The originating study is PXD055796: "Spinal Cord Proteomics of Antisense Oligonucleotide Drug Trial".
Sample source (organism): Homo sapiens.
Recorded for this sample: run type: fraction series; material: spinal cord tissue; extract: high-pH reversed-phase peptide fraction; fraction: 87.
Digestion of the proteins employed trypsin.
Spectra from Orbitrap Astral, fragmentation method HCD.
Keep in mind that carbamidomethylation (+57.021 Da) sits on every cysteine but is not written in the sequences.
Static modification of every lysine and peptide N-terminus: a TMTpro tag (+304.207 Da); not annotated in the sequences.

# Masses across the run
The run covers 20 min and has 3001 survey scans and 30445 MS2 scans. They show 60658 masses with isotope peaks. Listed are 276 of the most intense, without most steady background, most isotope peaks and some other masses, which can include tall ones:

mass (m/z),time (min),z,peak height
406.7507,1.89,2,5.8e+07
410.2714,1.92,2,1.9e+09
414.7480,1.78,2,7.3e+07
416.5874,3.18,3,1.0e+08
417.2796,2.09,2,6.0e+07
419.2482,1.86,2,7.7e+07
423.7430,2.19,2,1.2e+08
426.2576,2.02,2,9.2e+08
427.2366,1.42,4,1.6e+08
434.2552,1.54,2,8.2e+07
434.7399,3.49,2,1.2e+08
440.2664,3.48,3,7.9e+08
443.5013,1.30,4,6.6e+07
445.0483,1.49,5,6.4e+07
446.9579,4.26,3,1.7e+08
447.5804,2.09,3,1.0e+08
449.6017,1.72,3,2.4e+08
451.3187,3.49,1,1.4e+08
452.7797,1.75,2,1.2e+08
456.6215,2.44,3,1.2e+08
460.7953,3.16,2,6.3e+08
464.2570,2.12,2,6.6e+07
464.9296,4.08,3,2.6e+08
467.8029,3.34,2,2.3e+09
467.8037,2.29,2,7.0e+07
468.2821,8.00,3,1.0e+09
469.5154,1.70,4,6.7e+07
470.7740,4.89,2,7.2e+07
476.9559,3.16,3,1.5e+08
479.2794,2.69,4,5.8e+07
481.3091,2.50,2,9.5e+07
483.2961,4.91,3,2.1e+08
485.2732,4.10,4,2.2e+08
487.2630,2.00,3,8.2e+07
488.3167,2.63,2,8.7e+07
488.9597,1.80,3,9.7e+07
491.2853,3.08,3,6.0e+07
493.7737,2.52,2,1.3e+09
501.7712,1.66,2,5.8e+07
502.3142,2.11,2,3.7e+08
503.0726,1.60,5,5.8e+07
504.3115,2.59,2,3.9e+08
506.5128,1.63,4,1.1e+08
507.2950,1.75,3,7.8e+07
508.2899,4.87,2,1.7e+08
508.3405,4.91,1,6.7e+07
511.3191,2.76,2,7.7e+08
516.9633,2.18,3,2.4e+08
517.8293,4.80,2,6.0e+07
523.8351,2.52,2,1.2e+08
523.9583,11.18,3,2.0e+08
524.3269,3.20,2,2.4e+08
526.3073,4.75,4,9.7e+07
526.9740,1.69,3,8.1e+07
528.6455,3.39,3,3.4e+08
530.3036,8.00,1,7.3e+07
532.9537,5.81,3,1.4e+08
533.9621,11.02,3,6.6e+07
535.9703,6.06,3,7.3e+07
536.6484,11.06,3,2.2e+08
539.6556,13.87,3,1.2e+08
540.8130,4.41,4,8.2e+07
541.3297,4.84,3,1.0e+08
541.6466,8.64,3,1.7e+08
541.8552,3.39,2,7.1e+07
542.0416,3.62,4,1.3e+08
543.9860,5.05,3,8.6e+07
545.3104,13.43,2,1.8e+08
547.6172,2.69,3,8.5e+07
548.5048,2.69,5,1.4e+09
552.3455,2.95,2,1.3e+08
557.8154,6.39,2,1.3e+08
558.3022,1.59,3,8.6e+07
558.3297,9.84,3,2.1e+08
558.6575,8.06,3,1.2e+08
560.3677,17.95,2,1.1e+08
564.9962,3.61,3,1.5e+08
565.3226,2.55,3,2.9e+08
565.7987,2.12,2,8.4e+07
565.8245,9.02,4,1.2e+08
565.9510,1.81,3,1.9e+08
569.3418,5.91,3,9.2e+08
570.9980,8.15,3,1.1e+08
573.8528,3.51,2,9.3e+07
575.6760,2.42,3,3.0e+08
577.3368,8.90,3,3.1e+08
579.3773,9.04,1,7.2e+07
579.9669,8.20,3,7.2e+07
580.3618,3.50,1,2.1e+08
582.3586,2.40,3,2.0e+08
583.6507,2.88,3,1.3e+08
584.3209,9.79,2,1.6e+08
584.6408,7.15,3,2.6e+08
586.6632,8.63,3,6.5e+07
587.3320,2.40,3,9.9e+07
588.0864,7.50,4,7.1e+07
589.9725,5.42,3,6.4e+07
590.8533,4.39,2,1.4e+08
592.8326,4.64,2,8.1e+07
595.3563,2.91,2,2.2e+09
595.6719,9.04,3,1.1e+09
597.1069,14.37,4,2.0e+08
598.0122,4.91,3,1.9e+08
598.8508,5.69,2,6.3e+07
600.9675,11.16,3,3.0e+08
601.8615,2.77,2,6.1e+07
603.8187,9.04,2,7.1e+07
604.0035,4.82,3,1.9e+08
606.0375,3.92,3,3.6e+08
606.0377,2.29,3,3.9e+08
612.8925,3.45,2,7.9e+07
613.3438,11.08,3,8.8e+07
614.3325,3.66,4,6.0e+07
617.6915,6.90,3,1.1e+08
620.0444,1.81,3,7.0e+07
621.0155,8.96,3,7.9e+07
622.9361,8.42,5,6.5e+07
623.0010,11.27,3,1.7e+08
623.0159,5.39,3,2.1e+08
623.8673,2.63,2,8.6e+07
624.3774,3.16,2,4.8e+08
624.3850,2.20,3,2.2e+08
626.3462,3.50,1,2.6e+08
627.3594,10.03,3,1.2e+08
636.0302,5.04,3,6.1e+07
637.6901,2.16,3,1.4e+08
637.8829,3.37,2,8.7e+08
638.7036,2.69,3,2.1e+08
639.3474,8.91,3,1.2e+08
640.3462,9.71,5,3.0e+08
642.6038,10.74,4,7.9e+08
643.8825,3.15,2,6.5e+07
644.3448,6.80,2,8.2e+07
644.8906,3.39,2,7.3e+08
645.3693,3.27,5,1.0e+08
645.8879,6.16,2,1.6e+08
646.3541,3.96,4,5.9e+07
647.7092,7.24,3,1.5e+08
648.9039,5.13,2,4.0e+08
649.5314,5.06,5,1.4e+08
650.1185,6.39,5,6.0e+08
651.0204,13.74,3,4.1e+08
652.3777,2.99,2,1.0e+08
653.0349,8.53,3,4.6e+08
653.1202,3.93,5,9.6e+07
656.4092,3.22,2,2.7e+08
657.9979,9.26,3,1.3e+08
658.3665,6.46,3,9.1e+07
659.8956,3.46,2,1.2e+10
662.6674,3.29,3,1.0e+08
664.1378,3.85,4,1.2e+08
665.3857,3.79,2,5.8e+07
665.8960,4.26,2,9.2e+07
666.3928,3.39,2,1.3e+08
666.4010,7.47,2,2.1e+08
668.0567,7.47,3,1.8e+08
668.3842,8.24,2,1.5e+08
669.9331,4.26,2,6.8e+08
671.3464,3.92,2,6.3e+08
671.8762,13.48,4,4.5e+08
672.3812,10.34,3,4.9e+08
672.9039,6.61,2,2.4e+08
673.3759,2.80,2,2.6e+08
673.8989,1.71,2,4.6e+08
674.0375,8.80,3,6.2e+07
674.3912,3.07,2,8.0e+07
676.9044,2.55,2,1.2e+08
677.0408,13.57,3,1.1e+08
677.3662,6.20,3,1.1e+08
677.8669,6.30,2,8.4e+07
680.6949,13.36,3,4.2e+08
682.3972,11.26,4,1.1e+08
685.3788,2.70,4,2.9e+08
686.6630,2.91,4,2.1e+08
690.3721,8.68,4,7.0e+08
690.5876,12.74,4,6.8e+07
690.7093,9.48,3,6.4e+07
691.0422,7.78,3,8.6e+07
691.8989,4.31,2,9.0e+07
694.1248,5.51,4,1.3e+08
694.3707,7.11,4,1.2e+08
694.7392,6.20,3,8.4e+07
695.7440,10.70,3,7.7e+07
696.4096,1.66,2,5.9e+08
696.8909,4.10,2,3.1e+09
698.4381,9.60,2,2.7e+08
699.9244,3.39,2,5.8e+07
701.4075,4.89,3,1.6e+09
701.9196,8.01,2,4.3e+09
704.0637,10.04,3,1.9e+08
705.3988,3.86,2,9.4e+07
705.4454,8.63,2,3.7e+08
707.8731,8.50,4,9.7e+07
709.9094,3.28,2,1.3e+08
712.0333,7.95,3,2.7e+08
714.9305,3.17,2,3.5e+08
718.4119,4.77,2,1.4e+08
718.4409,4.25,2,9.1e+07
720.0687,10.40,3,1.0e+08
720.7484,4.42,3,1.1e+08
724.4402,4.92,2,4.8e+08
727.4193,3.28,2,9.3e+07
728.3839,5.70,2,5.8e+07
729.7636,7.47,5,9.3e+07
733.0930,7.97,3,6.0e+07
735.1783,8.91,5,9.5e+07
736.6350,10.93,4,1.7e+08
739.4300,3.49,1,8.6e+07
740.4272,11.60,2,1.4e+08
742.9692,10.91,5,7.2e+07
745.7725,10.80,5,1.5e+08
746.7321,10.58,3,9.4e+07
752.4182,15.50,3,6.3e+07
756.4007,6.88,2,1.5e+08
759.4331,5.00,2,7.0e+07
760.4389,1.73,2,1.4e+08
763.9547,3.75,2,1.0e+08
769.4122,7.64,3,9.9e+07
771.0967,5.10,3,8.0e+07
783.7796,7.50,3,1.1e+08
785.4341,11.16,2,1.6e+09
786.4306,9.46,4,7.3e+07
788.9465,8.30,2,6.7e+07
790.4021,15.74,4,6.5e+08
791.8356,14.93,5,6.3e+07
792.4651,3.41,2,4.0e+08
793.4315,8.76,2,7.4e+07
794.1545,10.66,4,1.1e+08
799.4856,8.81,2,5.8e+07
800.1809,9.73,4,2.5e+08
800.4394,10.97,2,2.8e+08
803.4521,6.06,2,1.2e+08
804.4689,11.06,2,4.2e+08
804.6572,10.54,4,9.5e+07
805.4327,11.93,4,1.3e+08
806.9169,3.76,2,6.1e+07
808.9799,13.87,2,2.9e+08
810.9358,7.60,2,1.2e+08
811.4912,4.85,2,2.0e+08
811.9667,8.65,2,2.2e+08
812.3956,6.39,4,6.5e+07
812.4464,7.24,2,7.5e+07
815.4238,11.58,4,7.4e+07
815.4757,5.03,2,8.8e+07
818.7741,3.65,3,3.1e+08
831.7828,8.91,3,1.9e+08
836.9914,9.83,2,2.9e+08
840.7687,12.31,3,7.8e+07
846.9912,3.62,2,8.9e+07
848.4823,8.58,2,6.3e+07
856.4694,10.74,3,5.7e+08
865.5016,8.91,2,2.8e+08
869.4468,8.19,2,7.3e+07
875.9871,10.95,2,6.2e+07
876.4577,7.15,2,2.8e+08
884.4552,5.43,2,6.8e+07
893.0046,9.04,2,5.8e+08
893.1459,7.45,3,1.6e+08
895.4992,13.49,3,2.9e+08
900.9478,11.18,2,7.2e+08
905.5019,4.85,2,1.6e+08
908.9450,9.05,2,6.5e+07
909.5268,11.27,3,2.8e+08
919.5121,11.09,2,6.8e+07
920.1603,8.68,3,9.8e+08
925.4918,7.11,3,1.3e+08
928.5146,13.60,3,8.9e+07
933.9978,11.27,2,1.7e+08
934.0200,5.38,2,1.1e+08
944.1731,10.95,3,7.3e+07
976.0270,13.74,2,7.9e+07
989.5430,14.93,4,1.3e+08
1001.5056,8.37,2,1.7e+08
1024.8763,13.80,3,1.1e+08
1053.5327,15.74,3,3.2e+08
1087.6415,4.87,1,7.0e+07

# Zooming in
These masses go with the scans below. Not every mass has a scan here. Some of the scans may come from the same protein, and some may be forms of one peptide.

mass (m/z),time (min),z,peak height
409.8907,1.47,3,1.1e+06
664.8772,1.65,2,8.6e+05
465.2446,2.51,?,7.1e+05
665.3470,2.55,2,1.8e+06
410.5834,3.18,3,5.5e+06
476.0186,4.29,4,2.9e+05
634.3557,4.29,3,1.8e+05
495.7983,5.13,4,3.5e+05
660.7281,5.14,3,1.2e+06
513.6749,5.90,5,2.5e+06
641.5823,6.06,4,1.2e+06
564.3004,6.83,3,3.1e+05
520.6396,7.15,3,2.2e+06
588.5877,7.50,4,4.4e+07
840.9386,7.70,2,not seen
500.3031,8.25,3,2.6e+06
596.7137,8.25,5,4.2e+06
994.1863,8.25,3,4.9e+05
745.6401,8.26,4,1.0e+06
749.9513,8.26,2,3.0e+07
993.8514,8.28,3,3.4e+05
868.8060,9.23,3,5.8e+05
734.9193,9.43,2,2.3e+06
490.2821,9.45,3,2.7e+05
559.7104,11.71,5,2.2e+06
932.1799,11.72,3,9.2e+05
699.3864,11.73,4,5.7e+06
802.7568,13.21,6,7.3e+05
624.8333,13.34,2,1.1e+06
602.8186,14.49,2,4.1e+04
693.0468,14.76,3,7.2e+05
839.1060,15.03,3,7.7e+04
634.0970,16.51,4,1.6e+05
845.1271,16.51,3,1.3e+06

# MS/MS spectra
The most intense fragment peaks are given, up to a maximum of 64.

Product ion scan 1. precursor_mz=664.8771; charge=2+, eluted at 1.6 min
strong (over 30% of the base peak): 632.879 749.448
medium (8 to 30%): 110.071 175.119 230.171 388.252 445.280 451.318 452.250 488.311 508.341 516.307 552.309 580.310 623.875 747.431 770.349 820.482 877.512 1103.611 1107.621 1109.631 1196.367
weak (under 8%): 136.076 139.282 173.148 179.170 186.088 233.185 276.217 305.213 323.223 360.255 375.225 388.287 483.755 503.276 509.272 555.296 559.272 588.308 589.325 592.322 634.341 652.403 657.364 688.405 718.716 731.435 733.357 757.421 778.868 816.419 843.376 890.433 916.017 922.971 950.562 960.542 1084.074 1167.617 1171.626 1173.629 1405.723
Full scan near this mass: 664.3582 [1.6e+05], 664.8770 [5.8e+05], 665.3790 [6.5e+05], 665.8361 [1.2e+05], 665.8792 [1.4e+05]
Best hit: M[Oxidation]GPSGAGK (0.90)
Protein: ATP-binding cassette sub-family G member 1 (ABCG1, P45844) (or a close relative)
Interpreted peaks: 632.88 precursor-CH4SO^2, 508.34 y2, 877.51 y7, 451.32 y1, 452.25 b1, 820.48 y6, 588.31 b3-H2O, 305.21 cleaved tag, 757.42 b6-CH4SO, 509.27 b2

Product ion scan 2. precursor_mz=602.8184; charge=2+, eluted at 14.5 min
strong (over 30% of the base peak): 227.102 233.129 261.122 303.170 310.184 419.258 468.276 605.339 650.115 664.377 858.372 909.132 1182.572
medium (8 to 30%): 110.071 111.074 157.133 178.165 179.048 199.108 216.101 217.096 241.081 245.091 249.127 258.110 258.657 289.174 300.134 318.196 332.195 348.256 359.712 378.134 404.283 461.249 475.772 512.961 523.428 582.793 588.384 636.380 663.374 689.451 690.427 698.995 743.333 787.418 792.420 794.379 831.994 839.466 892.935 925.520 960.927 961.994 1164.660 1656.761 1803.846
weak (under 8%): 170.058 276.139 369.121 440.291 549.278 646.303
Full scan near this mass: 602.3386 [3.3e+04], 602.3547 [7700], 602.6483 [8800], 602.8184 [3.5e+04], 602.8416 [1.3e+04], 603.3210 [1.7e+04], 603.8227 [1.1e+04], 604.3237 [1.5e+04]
Best hit: none found

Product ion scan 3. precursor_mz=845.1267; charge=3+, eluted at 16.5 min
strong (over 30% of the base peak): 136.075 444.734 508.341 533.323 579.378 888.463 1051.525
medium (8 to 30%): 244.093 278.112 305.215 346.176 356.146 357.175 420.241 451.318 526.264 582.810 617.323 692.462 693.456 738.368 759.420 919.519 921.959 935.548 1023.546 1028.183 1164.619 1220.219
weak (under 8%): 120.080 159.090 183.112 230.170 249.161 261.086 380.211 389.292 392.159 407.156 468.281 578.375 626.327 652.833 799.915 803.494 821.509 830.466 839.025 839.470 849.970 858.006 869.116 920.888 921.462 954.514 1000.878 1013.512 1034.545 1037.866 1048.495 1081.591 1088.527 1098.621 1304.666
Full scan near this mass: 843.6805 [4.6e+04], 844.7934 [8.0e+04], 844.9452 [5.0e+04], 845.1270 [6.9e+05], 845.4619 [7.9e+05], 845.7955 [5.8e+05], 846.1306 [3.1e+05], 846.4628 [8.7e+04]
Best hit: DLPEEYLSAIYNEIAGK (0.99)
Protein: Brefeldin A-inhibited guanine nucleotide-exchange protein 1 (ARFGEF1, Q9Y6D6)
Interpreted peaks: 888.46 b5, 136.08 imm(Y), 508.34 y2, 579.38 y3, 533.32 b2, 1051.53 b6, 420.24 b1, 759.42 b4, 451.32 y1, 692.46 y4, 1164.62 b7, 935.55 y6, 356.15 int. PEE, 244.09 int. NE, 357.18 int. NEI, 278.11 int. YN, 305.22 cleaved tag, 1098.62 y7, 1304.67 b9-H2O, 407.16 int. YNE, 1081.59 y7-NH3, 803.49 y5-H2O, 468.28 y6^2, 821.51 y5

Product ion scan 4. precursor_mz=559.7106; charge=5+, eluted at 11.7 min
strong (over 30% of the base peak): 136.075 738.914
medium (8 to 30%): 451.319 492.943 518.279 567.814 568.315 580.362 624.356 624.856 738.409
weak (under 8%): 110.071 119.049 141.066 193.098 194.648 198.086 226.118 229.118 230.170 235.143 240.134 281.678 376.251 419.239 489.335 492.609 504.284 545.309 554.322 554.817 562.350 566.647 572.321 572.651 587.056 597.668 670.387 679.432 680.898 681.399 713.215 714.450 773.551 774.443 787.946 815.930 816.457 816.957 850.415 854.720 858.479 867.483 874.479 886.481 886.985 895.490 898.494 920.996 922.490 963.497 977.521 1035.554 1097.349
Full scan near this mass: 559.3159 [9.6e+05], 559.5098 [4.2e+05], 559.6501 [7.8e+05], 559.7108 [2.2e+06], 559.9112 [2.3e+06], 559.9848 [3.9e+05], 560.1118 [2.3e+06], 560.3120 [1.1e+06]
Best hit: LHDVEHVLIDVGTGYYVEK (0.99)
Protein: Prefoldin subunit 5 (PFDN5, Q99471)
Interpreted peaks: 136.08 imm(Y), 580.36 y2, 738.41 b10^2, 451.32 y1, 518.28 b6^2, 568.32 b7^2 isotope, 624.86 b8^2 isotope, 624.36 b8^2, 492.94 b10^3 isotope, 567.81 b7^2, 679.43 y3, 492.61 b10^3, 281.68 y2-H2O^2, 562.35 y2-H2O, 816.96 b12^2 isotope, 895.49 b14^2, 787.95 b11^2, 816.46 b12^2, 110.07 imm(H), 898.49 b5, 680.90 b9^2, 1035.55 b6, 229.12 int. VE, 670.39 b3, 886.48 b14-H2O^2

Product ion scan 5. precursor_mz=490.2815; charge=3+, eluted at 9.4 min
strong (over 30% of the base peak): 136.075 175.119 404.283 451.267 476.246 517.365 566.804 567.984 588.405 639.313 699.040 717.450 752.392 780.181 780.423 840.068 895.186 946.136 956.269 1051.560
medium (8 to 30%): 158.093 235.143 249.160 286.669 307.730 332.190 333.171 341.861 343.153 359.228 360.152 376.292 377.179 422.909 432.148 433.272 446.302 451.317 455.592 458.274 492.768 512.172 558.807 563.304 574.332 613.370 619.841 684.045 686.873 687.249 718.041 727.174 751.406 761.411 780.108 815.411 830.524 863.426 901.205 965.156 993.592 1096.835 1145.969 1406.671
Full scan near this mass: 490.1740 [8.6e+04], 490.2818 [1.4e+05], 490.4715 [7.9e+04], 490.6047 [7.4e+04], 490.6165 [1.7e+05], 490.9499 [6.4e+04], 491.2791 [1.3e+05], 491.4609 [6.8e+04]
Best hit: VLAELYVSDR (0.99)
Protein: Asparagine--tRNA ligase, cytoplasmic (NARS1, O43776)
Interpreted peaks: 717.45 b4, 639.31 y5, 136.08 imm(Y), 517.37 b2, 476.25 y4, 175.12 y1, 752.39 y6, 404.28 b1, 588.41 b3, 376.29 a1, 377.18 y3, 830.52 b5, 360.15 y3-NH3, 863.43 y7-H2O, 158.09 y1-NH3, 993.59 b6

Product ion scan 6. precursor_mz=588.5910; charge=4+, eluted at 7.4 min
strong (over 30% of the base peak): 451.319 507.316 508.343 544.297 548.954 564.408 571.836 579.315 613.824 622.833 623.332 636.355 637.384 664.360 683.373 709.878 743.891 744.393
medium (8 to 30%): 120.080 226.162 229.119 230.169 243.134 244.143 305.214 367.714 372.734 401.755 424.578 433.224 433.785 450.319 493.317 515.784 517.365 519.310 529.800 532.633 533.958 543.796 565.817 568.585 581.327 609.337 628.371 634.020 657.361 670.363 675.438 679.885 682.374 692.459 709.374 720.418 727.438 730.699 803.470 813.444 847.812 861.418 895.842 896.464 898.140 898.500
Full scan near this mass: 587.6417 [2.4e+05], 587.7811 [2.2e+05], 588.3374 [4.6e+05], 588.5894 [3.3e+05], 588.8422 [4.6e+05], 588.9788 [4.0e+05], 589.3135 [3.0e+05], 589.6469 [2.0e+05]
Best hit: EKFEEM[Oxidation]IQQIK (0.99)
Protein: T-complex protein 1 subunit epsilon (CCT5, P48643)
Interpreted peaks: 636.36 b5^2, 451.32 y1, 571.84 b4^2, 709.88 b6^2, 564.41 y2, 507.32 b3^2, 433.79 b2^2, 305.21 cleaved tag, 120.08 imm(F), 226.16 y1^2, 692.46 y3, 675.44 y3-NH3

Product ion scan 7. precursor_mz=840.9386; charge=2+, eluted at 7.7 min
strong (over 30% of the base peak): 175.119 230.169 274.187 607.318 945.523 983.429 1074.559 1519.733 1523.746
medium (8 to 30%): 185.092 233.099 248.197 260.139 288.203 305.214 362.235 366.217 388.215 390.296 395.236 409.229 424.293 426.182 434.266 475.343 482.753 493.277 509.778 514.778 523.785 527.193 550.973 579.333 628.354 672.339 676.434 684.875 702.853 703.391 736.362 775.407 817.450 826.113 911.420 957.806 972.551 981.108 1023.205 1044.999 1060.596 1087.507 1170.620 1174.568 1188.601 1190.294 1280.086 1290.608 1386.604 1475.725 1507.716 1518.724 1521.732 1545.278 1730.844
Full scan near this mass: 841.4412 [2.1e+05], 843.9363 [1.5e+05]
Best hit: GMNPIQTMTEVR (0.99)
Protein: T-complex protein 1 subunit epsilon (CCT5, P48643)
Interpreted peaks: 274.19 y2, 175.12 y1, 1074.56 y9, 607.32 b3, 736.36 y6, 493.28 b2, 305.21 cleaved tag, 817.45 b5, 1188.60 y10, 672.34 int. PIQTMT, 362.24 b1

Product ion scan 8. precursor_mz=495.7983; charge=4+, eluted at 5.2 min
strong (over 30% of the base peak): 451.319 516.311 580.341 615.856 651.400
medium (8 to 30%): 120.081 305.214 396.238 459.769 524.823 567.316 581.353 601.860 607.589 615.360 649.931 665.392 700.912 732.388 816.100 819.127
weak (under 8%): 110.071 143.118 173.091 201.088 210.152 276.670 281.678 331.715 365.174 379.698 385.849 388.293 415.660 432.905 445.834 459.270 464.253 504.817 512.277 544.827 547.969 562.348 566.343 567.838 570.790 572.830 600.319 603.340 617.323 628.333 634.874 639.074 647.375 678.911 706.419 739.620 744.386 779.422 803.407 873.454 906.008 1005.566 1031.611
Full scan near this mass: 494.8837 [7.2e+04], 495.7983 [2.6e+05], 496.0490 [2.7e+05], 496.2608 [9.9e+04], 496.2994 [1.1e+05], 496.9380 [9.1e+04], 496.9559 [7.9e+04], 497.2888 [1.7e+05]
Best hit: RTQEVLQAVAEK (0.99)
Protein: A-kinase anchor protein 12 (AKAP12, Q02952)
Interpreted peaks: 580.34 b7^2, 615.86 b8^2, 451.32 y1, 516.31 b6^2, 651.40 y3, 459.77 b5^2, 665.39 b9^2, 305.21 cleaved tag, 700.91 b10^2, 581.35 y8^2, 173.09 int. AE-CO, 1031.61 b6, 281.68 y2-H2O^2, 201.09 int. AE, 562.35 y2-H2O

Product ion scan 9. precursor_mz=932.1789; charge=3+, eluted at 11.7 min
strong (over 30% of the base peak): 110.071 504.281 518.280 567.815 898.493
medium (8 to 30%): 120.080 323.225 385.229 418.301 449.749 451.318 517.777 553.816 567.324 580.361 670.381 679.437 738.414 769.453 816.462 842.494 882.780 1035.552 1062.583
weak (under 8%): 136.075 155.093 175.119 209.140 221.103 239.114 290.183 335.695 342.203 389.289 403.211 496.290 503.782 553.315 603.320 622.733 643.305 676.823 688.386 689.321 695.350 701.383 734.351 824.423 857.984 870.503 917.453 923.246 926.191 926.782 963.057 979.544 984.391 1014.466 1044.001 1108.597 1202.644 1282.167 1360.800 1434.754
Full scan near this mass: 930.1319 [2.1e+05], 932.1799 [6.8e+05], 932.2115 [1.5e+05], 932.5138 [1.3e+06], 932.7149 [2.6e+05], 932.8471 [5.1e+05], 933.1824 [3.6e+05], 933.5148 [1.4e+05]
Same neutral mass as scan 4, in a different charge state and at about the same time. Shared peaks include scan 4's b6, b6^2, b7^2, b10^2, b12^2, y1, y2 and y3.
Best hit: LHDVEHVLIDVGTGYYVEK (0.99)
Protein: Prefoldin subunit 5 (PFDN5, Q99471)
Interpreted peaks: 518.28 b6^2, 110.07 imm(H), 898.49 b5, 567.82 b7^2, 451.32 y1, 738.41 b10^2, 769.45 b4, 670.38 b3, 679.44 y3, 580.36 y2, 449.75 b5^2, 816.46 b12^2, 1035.55 b6, 1062.58 y6, 842.49 y4, 418.30 b1, 385.23 b4^2, 1202.64 y8-H2O, 136.08 imm(Y), 1360.80 b9, 1434.75 y10, 870.50 a5, 335.70 b3^2, 857.98 b13-H2O^2, 926.19 precursor-H2O^3, 342.20 int. LID

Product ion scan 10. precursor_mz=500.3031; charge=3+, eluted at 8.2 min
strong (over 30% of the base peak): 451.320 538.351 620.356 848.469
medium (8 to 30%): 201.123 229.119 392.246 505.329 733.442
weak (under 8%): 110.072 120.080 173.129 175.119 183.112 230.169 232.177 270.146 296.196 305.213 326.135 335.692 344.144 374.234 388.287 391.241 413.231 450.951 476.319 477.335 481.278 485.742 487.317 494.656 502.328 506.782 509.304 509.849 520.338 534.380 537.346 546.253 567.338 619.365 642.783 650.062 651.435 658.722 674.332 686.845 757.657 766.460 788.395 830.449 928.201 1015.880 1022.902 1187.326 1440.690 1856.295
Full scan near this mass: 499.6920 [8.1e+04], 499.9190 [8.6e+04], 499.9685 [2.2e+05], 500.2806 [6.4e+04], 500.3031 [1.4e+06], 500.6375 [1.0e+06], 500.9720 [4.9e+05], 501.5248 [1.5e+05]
Best hit: SLDLDISK (0.99)
Protein: 3-ketoacyl-CoA thiolase, mitochondrial (ACAA2, P42765)
Interpreted peaks: 538.35 y2, 620.36 b3, 848.47 b5, 451.32 y1, 505.33 b2, 201.12 int. IS, 392.25 b1, 733.44 b4, 229.12 int. LD, 651.44 y3, 305.21 cleaved tag, 477.34 a2, 766.46 y4, 183.11 int. IS-H2O, 520.34 y2-H2O, 344.14 int. DLD, 487.32 b2-H2O, 173.13 int. IS-CO, 830.45 b5-H2O

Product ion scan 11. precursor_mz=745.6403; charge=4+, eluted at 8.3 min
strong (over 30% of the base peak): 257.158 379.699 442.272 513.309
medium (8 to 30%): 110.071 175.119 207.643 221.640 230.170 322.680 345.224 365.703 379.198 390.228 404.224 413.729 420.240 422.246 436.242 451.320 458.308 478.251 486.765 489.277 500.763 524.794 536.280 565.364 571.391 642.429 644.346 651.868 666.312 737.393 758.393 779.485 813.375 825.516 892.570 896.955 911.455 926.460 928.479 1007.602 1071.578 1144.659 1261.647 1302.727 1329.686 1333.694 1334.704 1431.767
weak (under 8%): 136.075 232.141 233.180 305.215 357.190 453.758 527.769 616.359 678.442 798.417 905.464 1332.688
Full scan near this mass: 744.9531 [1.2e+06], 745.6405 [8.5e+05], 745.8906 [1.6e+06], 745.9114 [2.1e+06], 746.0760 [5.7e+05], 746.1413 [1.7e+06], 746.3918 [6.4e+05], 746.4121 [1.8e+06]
Best hit: HAMNLEAVNTYEGTHDIHALILGR (0.99)
Protein: Glutaryl-CoA dehydrogenase, mitochondrial (GCDH, Q92947)
Interpreted peaks: 379.70 b4^2, 257.16 b2^2, 442.27 b1, 513.31 b2, 500.76 b6^2, 221.64 b1^2, 536.28 b7^2, 779.49 y7, 436.24 b5^2, 110.07 imm(H), 642.43 y6, 1302.73 y12, 758.39 b4, 322.68 b3^2, 1144.66 y10, 1007.60 y9, 892.57 y8, 651.87 y12^2, 175.12 y1, 571.39 y5, 458.31 y4, 345.22 y3, 896.96 y16-NH3^2, 1431.77 y13, 644.35 b3, 527.77 b7-NH3^2, 136.08 imm(Y), 905.46 y16^2, 232.14 y2, 305.22 cleaved tag, 616.36 a3

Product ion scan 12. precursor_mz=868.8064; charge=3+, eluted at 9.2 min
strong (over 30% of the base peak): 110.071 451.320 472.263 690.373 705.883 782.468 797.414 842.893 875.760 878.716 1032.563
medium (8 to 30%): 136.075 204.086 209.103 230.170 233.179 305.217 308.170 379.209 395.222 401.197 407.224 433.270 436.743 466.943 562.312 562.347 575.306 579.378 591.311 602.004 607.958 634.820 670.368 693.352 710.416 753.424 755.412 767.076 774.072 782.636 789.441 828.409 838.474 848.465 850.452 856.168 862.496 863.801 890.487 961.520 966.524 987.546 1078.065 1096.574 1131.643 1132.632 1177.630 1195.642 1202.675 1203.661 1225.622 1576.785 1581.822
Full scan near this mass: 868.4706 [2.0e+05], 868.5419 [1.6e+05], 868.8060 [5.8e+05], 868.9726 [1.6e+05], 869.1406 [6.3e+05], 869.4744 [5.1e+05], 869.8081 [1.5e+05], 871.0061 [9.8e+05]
Best hit: QEQVTAAVAHAVEQQMQK (0.99)
Protein: Calcium homeostasis endoplasmic reticulum protein (CHERP, Q8IWX8)
Interpreted peaks: 110.07 imm(H), 690.37 b3, 451.32 y1, 705.88 b11^2, 1032.56 b7, 1202.68 b9, 961.52 b6, 890.49 b5, 966.52 y5, 433.27 b1, 579.38 y2, 670.37 b10^2, 838.47 y4, 209.10 int. AH, 1131.64 b8, 693.35 y9-NH3^2, 562.31 b2, 862.50 a5, 710.42 y3, 1078.07 y17-NH3^2, 562.35 y2-NH3, 1177.63 y7-NH3, 379.21 int. AVAH, 308.17 int. VAH, 755.41 b12^2, 789.44 b4

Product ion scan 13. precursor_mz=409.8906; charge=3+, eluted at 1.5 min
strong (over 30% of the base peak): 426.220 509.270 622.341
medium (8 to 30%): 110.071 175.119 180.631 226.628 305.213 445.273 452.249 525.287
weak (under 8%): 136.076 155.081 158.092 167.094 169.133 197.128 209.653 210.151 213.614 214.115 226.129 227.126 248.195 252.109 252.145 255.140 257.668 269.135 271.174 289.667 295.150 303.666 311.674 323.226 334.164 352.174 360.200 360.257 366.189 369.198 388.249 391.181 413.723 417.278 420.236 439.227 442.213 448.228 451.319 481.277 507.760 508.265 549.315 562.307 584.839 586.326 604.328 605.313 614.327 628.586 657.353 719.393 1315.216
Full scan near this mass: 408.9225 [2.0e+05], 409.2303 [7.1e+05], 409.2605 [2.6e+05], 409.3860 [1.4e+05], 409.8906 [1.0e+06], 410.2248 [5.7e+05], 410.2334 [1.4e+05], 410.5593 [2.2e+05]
Best hit: M[Oxidation]GPPVGGHR (0.99)
Protein: Heterogeneous nuclear ribonucleoprotein L (HNRNPL, P14866)
Interpreted peaks: 509.27 b2, 622.34 y6, 426.22 y4, 110.07 imm(H), 445.27 b2-CH4SO, 175.12 y1, 525.29 y5, 452.25 b1, 305.21 cleaved tag, 311.67 y6^2, 605.31 y6-NH3, 169.13 int. PV-CO, 360.20 y7^2, 481.28 a2, 252.11 int. GGH, 508.27 y5-NH3, 155.08 int. GP, 295.15 y2-NH3, 369.20 y3, 158.09 y1-NH3, 352.17 y3-NH3, 614.33 precursor^2, 448.23 int. PVGGH, 719.39 y7, 213.61 y4^2, 197.13 int. PV

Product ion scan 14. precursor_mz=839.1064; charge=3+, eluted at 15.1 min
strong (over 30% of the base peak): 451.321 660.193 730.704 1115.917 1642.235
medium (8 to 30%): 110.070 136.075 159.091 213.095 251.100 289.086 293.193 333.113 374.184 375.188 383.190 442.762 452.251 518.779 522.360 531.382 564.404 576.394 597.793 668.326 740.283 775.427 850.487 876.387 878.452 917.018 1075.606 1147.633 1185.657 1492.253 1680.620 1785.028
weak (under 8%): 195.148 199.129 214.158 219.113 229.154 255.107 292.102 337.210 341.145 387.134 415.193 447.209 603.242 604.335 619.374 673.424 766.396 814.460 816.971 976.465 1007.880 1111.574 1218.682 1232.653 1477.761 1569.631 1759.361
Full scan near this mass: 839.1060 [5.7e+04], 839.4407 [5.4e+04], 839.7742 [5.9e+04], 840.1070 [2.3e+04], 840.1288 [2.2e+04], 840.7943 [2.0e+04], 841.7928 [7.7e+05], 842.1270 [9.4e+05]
Best hit: EM[Oxidation]SPLWEMVQDGIDLK (0.90)
Protein: Cysteine desulfurase (NFS1, Q9Y697)
Interpreted peaks: 451.32 y1, 668.33 b3, 564.40 y2, 878.45 b5, 159.09 imm(W), 1075.61 y7-NH3, 814.46 b5-CH4SO

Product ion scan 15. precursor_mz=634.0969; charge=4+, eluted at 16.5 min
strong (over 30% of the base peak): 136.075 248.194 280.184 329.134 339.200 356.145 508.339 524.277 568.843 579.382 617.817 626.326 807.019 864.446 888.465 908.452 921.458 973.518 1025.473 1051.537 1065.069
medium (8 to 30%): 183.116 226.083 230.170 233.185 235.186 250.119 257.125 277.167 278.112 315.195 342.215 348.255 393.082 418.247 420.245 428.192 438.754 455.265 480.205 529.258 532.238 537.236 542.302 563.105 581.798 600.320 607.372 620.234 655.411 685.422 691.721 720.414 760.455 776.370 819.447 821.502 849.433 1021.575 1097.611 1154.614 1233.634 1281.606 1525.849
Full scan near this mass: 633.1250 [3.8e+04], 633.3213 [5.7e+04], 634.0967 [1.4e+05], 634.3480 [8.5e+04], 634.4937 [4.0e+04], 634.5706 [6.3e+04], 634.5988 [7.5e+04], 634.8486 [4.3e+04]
Same neutral mass as scan 3, in a different charge state and at about the same time. Recurring here: that scan's b1, b5, b6, y2, y3 and y5.
Best hit: DLPEEYLSAIYNEIAGK (0.90)
Protein: Brefeldin A-inhibited guanine nucleotide-exchange protein 1 (ARFGEF1, Q9Y6D6)
Interpreted peaks: 579.38 y3, 888.47 b5, 508.34 y2, 1051.54 b6, 136.08 imm(Y), 420.25 b1, 821.50 y5, 1233.63 b8-H2O

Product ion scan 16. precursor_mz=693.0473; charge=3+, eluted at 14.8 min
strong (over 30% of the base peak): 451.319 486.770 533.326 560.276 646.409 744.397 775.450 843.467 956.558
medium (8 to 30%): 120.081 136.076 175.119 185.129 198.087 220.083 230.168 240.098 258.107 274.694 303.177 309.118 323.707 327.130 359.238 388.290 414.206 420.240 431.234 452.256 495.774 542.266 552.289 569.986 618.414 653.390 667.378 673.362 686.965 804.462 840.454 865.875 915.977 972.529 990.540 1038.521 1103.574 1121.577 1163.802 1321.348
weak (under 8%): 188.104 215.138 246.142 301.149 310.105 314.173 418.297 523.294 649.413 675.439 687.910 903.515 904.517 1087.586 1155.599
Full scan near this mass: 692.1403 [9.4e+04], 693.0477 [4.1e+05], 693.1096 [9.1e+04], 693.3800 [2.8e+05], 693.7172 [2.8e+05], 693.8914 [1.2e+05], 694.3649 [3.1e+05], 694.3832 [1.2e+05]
Best hit: DLIEQSMLVALEQAGR (0.99)
Protein: OTU domain-containing protein 7B (OTUD7B, Q6GQQ9)
Interpreted peaks: 646.41 b3, 843.47 y8, 744.40 y7, 775.45 b4, 533.33 b2, 956.56 y9, 560.28 y5, 972.53 b6-H2O, 420.24 b1, 673.36 y6, 431.23 y4, 258.11 int. EQ, 414.21 y4-NH3, 542.27 y5-H2O, 185.13 int. AL, 175.12 y1, 618.41 a3, 1103.57 b7-H2O, 1121.58 b7, 240.10 int. EQ-H2O, 303.18 y3, 990.54 b6, 904.52 b5 isotope, 903.52 b5, 1087.59 y10, 314.17 int. ALE

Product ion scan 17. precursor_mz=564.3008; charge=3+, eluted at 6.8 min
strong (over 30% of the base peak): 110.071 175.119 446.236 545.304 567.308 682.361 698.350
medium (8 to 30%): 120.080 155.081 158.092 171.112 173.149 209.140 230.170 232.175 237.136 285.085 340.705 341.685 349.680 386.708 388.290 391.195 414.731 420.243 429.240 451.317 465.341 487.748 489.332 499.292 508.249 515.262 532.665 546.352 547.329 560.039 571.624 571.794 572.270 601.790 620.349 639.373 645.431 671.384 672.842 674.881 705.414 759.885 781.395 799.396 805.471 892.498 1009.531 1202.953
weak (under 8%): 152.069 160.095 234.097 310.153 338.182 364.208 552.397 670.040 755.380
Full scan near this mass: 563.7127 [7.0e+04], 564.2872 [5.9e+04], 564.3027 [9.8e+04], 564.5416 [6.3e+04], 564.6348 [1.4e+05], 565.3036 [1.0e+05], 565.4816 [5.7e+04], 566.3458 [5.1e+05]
Best hit: DFMTPLHVAAER (0.99)
Protein: Poly [ADP-ribose] polymerase tankyrase-1 (TNKS, O95271)
Interpreted peaks: 110.07 imm(H), 175.12 y1, 545.30 y5, 446.24 y4, 567.31 b2, 682.36 y6, 698.35 b3, 892.50 y8, 781.40 b4-H2O, 341.69 y6^2, 799.40 b4, 420.24 b1, 158.09 y1-NH3, 1009.53 b6, 209.14 int. HV-CO, 171.11 int. VA, 237.14 int. HV, 120.08 imm(F)

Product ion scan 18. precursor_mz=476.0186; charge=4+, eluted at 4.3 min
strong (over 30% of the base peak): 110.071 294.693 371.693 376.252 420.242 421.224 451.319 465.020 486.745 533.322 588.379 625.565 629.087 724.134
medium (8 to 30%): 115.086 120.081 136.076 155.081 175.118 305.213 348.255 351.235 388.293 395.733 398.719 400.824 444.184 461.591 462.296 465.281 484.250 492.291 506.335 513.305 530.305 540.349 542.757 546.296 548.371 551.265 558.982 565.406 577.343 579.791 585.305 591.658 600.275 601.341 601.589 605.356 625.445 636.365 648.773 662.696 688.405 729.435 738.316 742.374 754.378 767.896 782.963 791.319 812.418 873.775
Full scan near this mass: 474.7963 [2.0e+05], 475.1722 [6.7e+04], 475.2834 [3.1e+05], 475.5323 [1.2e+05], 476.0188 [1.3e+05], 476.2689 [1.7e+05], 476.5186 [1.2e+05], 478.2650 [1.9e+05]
Best hit: AHNDVMEVLHK (0.99)
Protein: Poly [ADP-ribose] polymerase tankyrase-1 (TNKS, O95271)
Interpreted peaks: 371.69 b4^2, 110.07 imm(H), 294.69 y2^2, 451.32 y1, 486.75 b6^2, 421.22 b5^2, 376.25 b1, 588.38 y2, 351.24 y3^2, 551.27 b7^2, 305.21 cleaved tag, 742.37 b4, 348.26 a1, 542.76 b7-NH3^2, 484.25 b10^3, 513.31 b2

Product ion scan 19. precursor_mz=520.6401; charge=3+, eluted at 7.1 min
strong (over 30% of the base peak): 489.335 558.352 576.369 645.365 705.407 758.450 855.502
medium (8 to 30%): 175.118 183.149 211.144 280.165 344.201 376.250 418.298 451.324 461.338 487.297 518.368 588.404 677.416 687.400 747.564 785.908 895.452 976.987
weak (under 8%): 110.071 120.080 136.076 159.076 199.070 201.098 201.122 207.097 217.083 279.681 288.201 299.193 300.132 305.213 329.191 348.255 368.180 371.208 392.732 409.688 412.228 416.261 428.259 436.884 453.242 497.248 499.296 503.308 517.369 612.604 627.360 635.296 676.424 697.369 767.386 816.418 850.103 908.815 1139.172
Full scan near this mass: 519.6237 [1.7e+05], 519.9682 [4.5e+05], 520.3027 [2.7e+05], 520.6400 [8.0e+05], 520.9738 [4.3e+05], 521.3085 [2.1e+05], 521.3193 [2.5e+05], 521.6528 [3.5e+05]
Best hit: ALSEPLSAAQLR (0.99)
Protein: Cholinephosphotransferase 1 (CHPT1, Q8WUD6)
Interpreted peaks: 645.37 y6, 705.41 b4, 758.45 y7, 558.35 b3-H2O, 489.34 b2, 855.50 y8, 576.37 b3, 376.25 b1, 183.15 int. PL-CO, 487.30 y4, 175.12 y1, 677.42 a4, 687.40 b4-H2O, 211.14 int. PL, 461.34 a2, 627.36 y6-H2O, 288.20 y2, 348.26 a1, 199.07 int. SE-H2O, 305.21 cleaved tag, 416.26 y3, 159.08 int. SA, 428.26 y8^2, 201.12 int. LS, 217.08 int. SE

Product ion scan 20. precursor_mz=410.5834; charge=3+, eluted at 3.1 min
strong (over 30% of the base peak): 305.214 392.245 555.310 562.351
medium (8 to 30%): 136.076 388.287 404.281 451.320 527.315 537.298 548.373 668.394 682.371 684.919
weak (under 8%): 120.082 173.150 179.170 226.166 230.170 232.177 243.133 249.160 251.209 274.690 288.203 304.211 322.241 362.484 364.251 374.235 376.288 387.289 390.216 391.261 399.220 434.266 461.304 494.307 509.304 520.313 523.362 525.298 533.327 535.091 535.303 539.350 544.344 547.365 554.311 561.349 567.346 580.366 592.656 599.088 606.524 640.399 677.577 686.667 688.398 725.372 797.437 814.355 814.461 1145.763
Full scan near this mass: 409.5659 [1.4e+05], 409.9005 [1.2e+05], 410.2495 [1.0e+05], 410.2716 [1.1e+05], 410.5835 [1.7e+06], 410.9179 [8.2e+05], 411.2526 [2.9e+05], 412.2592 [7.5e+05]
Best hit: SLGLEHLR at M+1 (0.80)
Protein: Poly [ADP-ribose] polymerase tankyrase-1 (TNKS, O95271), if the peptide is right
Interpreted peaks: 555.31 y4 isotope, 562.35 b3, 392.25 b1, 305.21 cleaved tag, 364.25 a1, 544.34 b3-H2O, 288.20 y2, 554.31 y4

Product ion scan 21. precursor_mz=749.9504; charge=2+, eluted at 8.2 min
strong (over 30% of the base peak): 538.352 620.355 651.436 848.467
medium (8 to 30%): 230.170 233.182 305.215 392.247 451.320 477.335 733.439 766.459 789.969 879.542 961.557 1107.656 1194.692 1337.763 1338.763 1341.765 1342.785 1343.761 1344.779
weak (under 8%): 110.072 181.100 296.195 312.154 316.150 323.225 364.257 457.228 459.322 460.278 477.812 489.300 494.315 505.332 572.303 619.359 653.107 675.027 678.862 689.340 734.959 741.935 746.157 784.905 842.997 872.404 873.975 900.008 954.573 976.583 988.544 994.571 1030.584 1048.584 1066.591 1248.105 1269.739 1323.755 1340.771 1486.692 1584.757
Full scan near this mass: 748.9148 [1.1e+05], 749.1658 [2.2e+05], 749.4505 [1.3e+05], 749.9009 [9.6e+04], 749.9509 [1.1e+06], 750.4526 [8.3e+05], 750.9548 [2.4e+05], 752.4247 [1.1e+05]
The same neutral mass as scan 10, in a different charge state and at about the same time. Recurring here: scan 10's b2, b3, b4, b5, y1, y2, y3 and y4.
Best hit: SLDLDISK (0.99)
Protein: 3-ketoacyl-CoA thiolase, mitochondrial (ACAA2, P42765)
Interpreted peaks: 848.47 b5, 620.36 b3, 538.35 y2, 651.44 y3, 392.25 b1, 451.32 y1, 879.54 y5, 305.22 cleaved tag, 733.44 b4, 766.46 y4, 1107.66 y7, 961.56 b6, 477.34 a2, 505.33 b2, 994.57 y6, 364.26 a1, 457.23 int. LDLD, 1048.58 b7, 316.15 int. DIS, 1030.58 b7-H2O

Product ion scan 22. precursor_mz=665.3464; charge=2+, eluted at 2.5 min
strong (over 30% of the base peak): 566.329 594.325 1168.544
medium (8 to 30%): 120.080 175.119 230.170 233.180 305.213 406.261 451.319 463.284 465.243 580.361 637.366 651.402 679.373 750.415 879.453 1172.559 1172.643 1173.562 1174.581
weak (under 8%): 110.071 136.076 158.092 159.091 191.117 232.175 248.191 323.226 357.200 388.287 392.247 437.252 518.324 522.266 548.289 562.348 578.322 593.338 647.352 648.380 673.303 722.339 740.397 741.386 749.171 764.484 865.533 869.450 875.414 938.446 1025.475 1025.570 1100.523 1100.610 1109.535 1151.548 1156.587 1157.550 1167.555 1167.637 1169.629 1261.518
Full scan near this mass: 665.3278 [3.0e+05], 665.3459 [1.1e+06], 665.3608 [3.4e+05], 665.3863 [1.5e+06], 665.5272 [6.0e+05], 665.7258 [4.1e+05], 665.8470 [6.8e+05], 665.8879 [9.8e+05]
Best hit: SWYQAGSAR (0.60)
Protein: Immunoglobulin superfamily member 8 (IGSF8, Q969P0), if the peptide is right
Interpreted peaks: 305.21 cleaved tag, 175.12 y1, 578.32 b2, 136.08 imm(Y), 869.45 b4, 158.09 y1-NH3, 741.39 b3, 392.25 b1, 159.09 imm(W), 938.45 y8

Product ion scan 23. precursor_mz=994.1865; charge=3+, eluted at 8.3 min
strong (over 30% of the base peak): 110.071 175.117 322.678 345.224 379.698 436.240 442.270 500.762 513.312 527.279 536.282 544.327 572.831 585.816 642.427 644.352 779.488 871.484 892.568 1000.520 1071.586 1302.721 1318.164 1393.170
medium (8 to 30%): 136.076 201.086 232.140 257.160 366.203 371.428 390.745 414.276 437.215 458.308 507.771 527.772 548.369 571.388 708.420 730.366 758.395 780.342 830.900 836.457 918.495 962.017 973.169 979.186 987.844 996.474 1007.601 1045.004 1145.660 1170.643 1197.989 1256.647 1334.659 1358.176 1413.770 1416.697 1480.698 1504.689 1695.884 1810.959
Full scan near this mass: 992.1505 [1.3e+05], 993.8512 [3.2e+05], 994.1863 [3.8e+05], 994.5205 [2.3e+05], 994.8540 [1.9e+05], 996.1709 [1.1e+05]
Best hit: HAMNLEAVNTYEGTHDIHALILGR at M+1 (0.99)
Protein: Glutaryl-CoA dehydrogenase, mitochondrial (GCDH, Q92947)
Interpreted peaks: 500.76 b6^2, 442.27 b1, 779.49 y7, 642.43 y6, 536.28 b7^2, 379.70 b4^2, 110.07 imm(H), 892.57 y8, 1302.72 y12, 644.35 b3, 436.24 b5^2, 513.31 b2, 1000.52 b6, 322.68 b3^2, 1318.16 b21^2, 871.48 b5, 585.82 b8^2, 527.28 b7-H2O^2, 345.22 y3, 175.12 y1, 572.83 y10^2, 437.22 int. DIHA, 571.39 y5, 1170.64 b8, 458.31 y4, 232.14 y2, 136.08 imm(Y), 1007.60 y9, 414.28 a1, 527.77 b7-NH3^2, 987.84 precursor-H2O^3, 830.90 b12-NH3^2, 1695.88 y15, 257.16 b2^2, 1413.77 y13-H2O, 758.40 b4, 201.09 int. EA

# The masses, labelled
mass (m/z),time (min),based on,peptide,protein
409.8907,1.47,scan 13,M[Oxidation]GPPVGGHR,HNRNPL
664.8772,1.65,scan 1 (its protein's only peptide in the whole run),M[Oxidation]GPSGAGK,ABCG1 (or a close relative) (rests on one peptide)
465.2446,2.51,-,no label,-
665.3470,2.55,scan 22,SWYQAGSAR (uncertain),"IGSF8, if the peptide is right"
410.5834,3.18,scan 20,SLGLEHLR at M+1 (uncertain),"TNKS, if the peptide is right"
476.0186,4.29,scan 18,AHNDVMEVLHK,TNKS
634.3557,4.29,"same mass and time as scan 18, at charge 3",AHNDVMEVLHK,TNKS
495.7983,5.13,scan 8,RTQEVLQAVAEK,AKAP12
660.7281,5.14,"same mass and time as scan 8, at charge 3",RTQEVLQAVAEK,AKAP12
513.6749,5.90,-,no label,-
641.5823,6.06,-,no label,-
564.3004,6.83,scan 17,DFMTPLHVAAER,TNKS
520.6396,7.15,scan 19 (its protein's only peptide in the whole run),ALSEPLSAAQLR,CHPT1 (rests on one peptide)
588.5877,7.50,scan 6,EKFEEM[Oxidation]IQQIK,CCT5
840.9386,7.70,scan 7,GMNPIQTMTEVR,CCT5
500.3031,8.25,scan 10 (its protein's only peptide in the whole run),SLDLDISK,ACAA2 (rests on one peptide)
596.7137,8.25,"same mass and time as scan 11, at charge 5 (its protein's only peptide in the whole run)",HAMNLEAVNTYEGTHDIHALILGR,GCDH (rests on one peptide)
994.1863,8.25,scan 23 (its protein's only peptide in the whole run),HAMNLEAVNTYEGTHDIHALILGR at M+1,GCDH (rests on one peptide)
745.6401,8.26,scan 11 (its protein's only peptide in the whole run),HAMNLEAVNTYEGTHDIHALILGR,GCDH (rests on one peptide)
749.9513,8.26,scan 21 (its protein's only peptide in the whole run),SLDLDISK,ACAA2 (rests on one peptide)
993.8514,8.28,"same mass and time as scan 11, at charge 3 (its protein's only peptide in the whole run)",HAMNLEAVNTYEGTHDIHALILGR,GCDH (rests on one peptide)
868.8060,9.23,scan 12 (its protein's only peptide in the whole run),QEQVTAAVAHAVEQQMQK,CHERP (rests on one peptide)
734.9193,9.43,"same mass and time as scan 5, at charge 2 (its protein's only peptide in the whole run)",VLAELYVSDR,NARS1 (rests on one peptide)
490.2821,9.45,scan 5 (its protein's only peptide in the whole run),VLAELYVSDR,NARS1 (rests on one peptide)
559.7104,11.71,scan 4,LHDVEHVLIDVGTGYYVEK,PFDN5
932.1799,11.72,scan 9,LHDVEHVLIDVGTGYYVEK,PFDN5
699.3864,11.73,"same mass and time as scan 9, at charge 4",LHDVEHVLIDVGTGYYVEK,PFDN5
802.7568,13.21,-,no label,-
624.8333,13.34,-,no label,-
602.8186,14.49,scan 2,no label,-
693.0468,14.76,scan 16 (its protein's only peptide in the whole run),DLIEQSMLVALEQAGR,OTUD7B (rests on one peptide)
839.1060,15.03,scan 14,EM[Oxidation]SPLWEMVQDGIDLK,NFS1
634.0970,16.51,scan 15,DLPEEYLSAIYNEIAGK,ARFGEF1
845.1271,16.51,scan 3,DLPEEYLSAIYNEIAGK,ARFGEF1

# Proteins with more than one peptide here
- Scans 6 and 7: 2 peptides of T-complex protein 1 subunit epsilon (CCT5, P48643). These scans cover residues 283-293 and 467-478 of its 541 residues.
- Scans 17 and 18: 2 peptides of Poly [ADP-ribose] polymerase tankyrase-1 (TNKS, O95271). These scans cover residues 557-579 of its 1327 residues. Scan 20 may belong here too.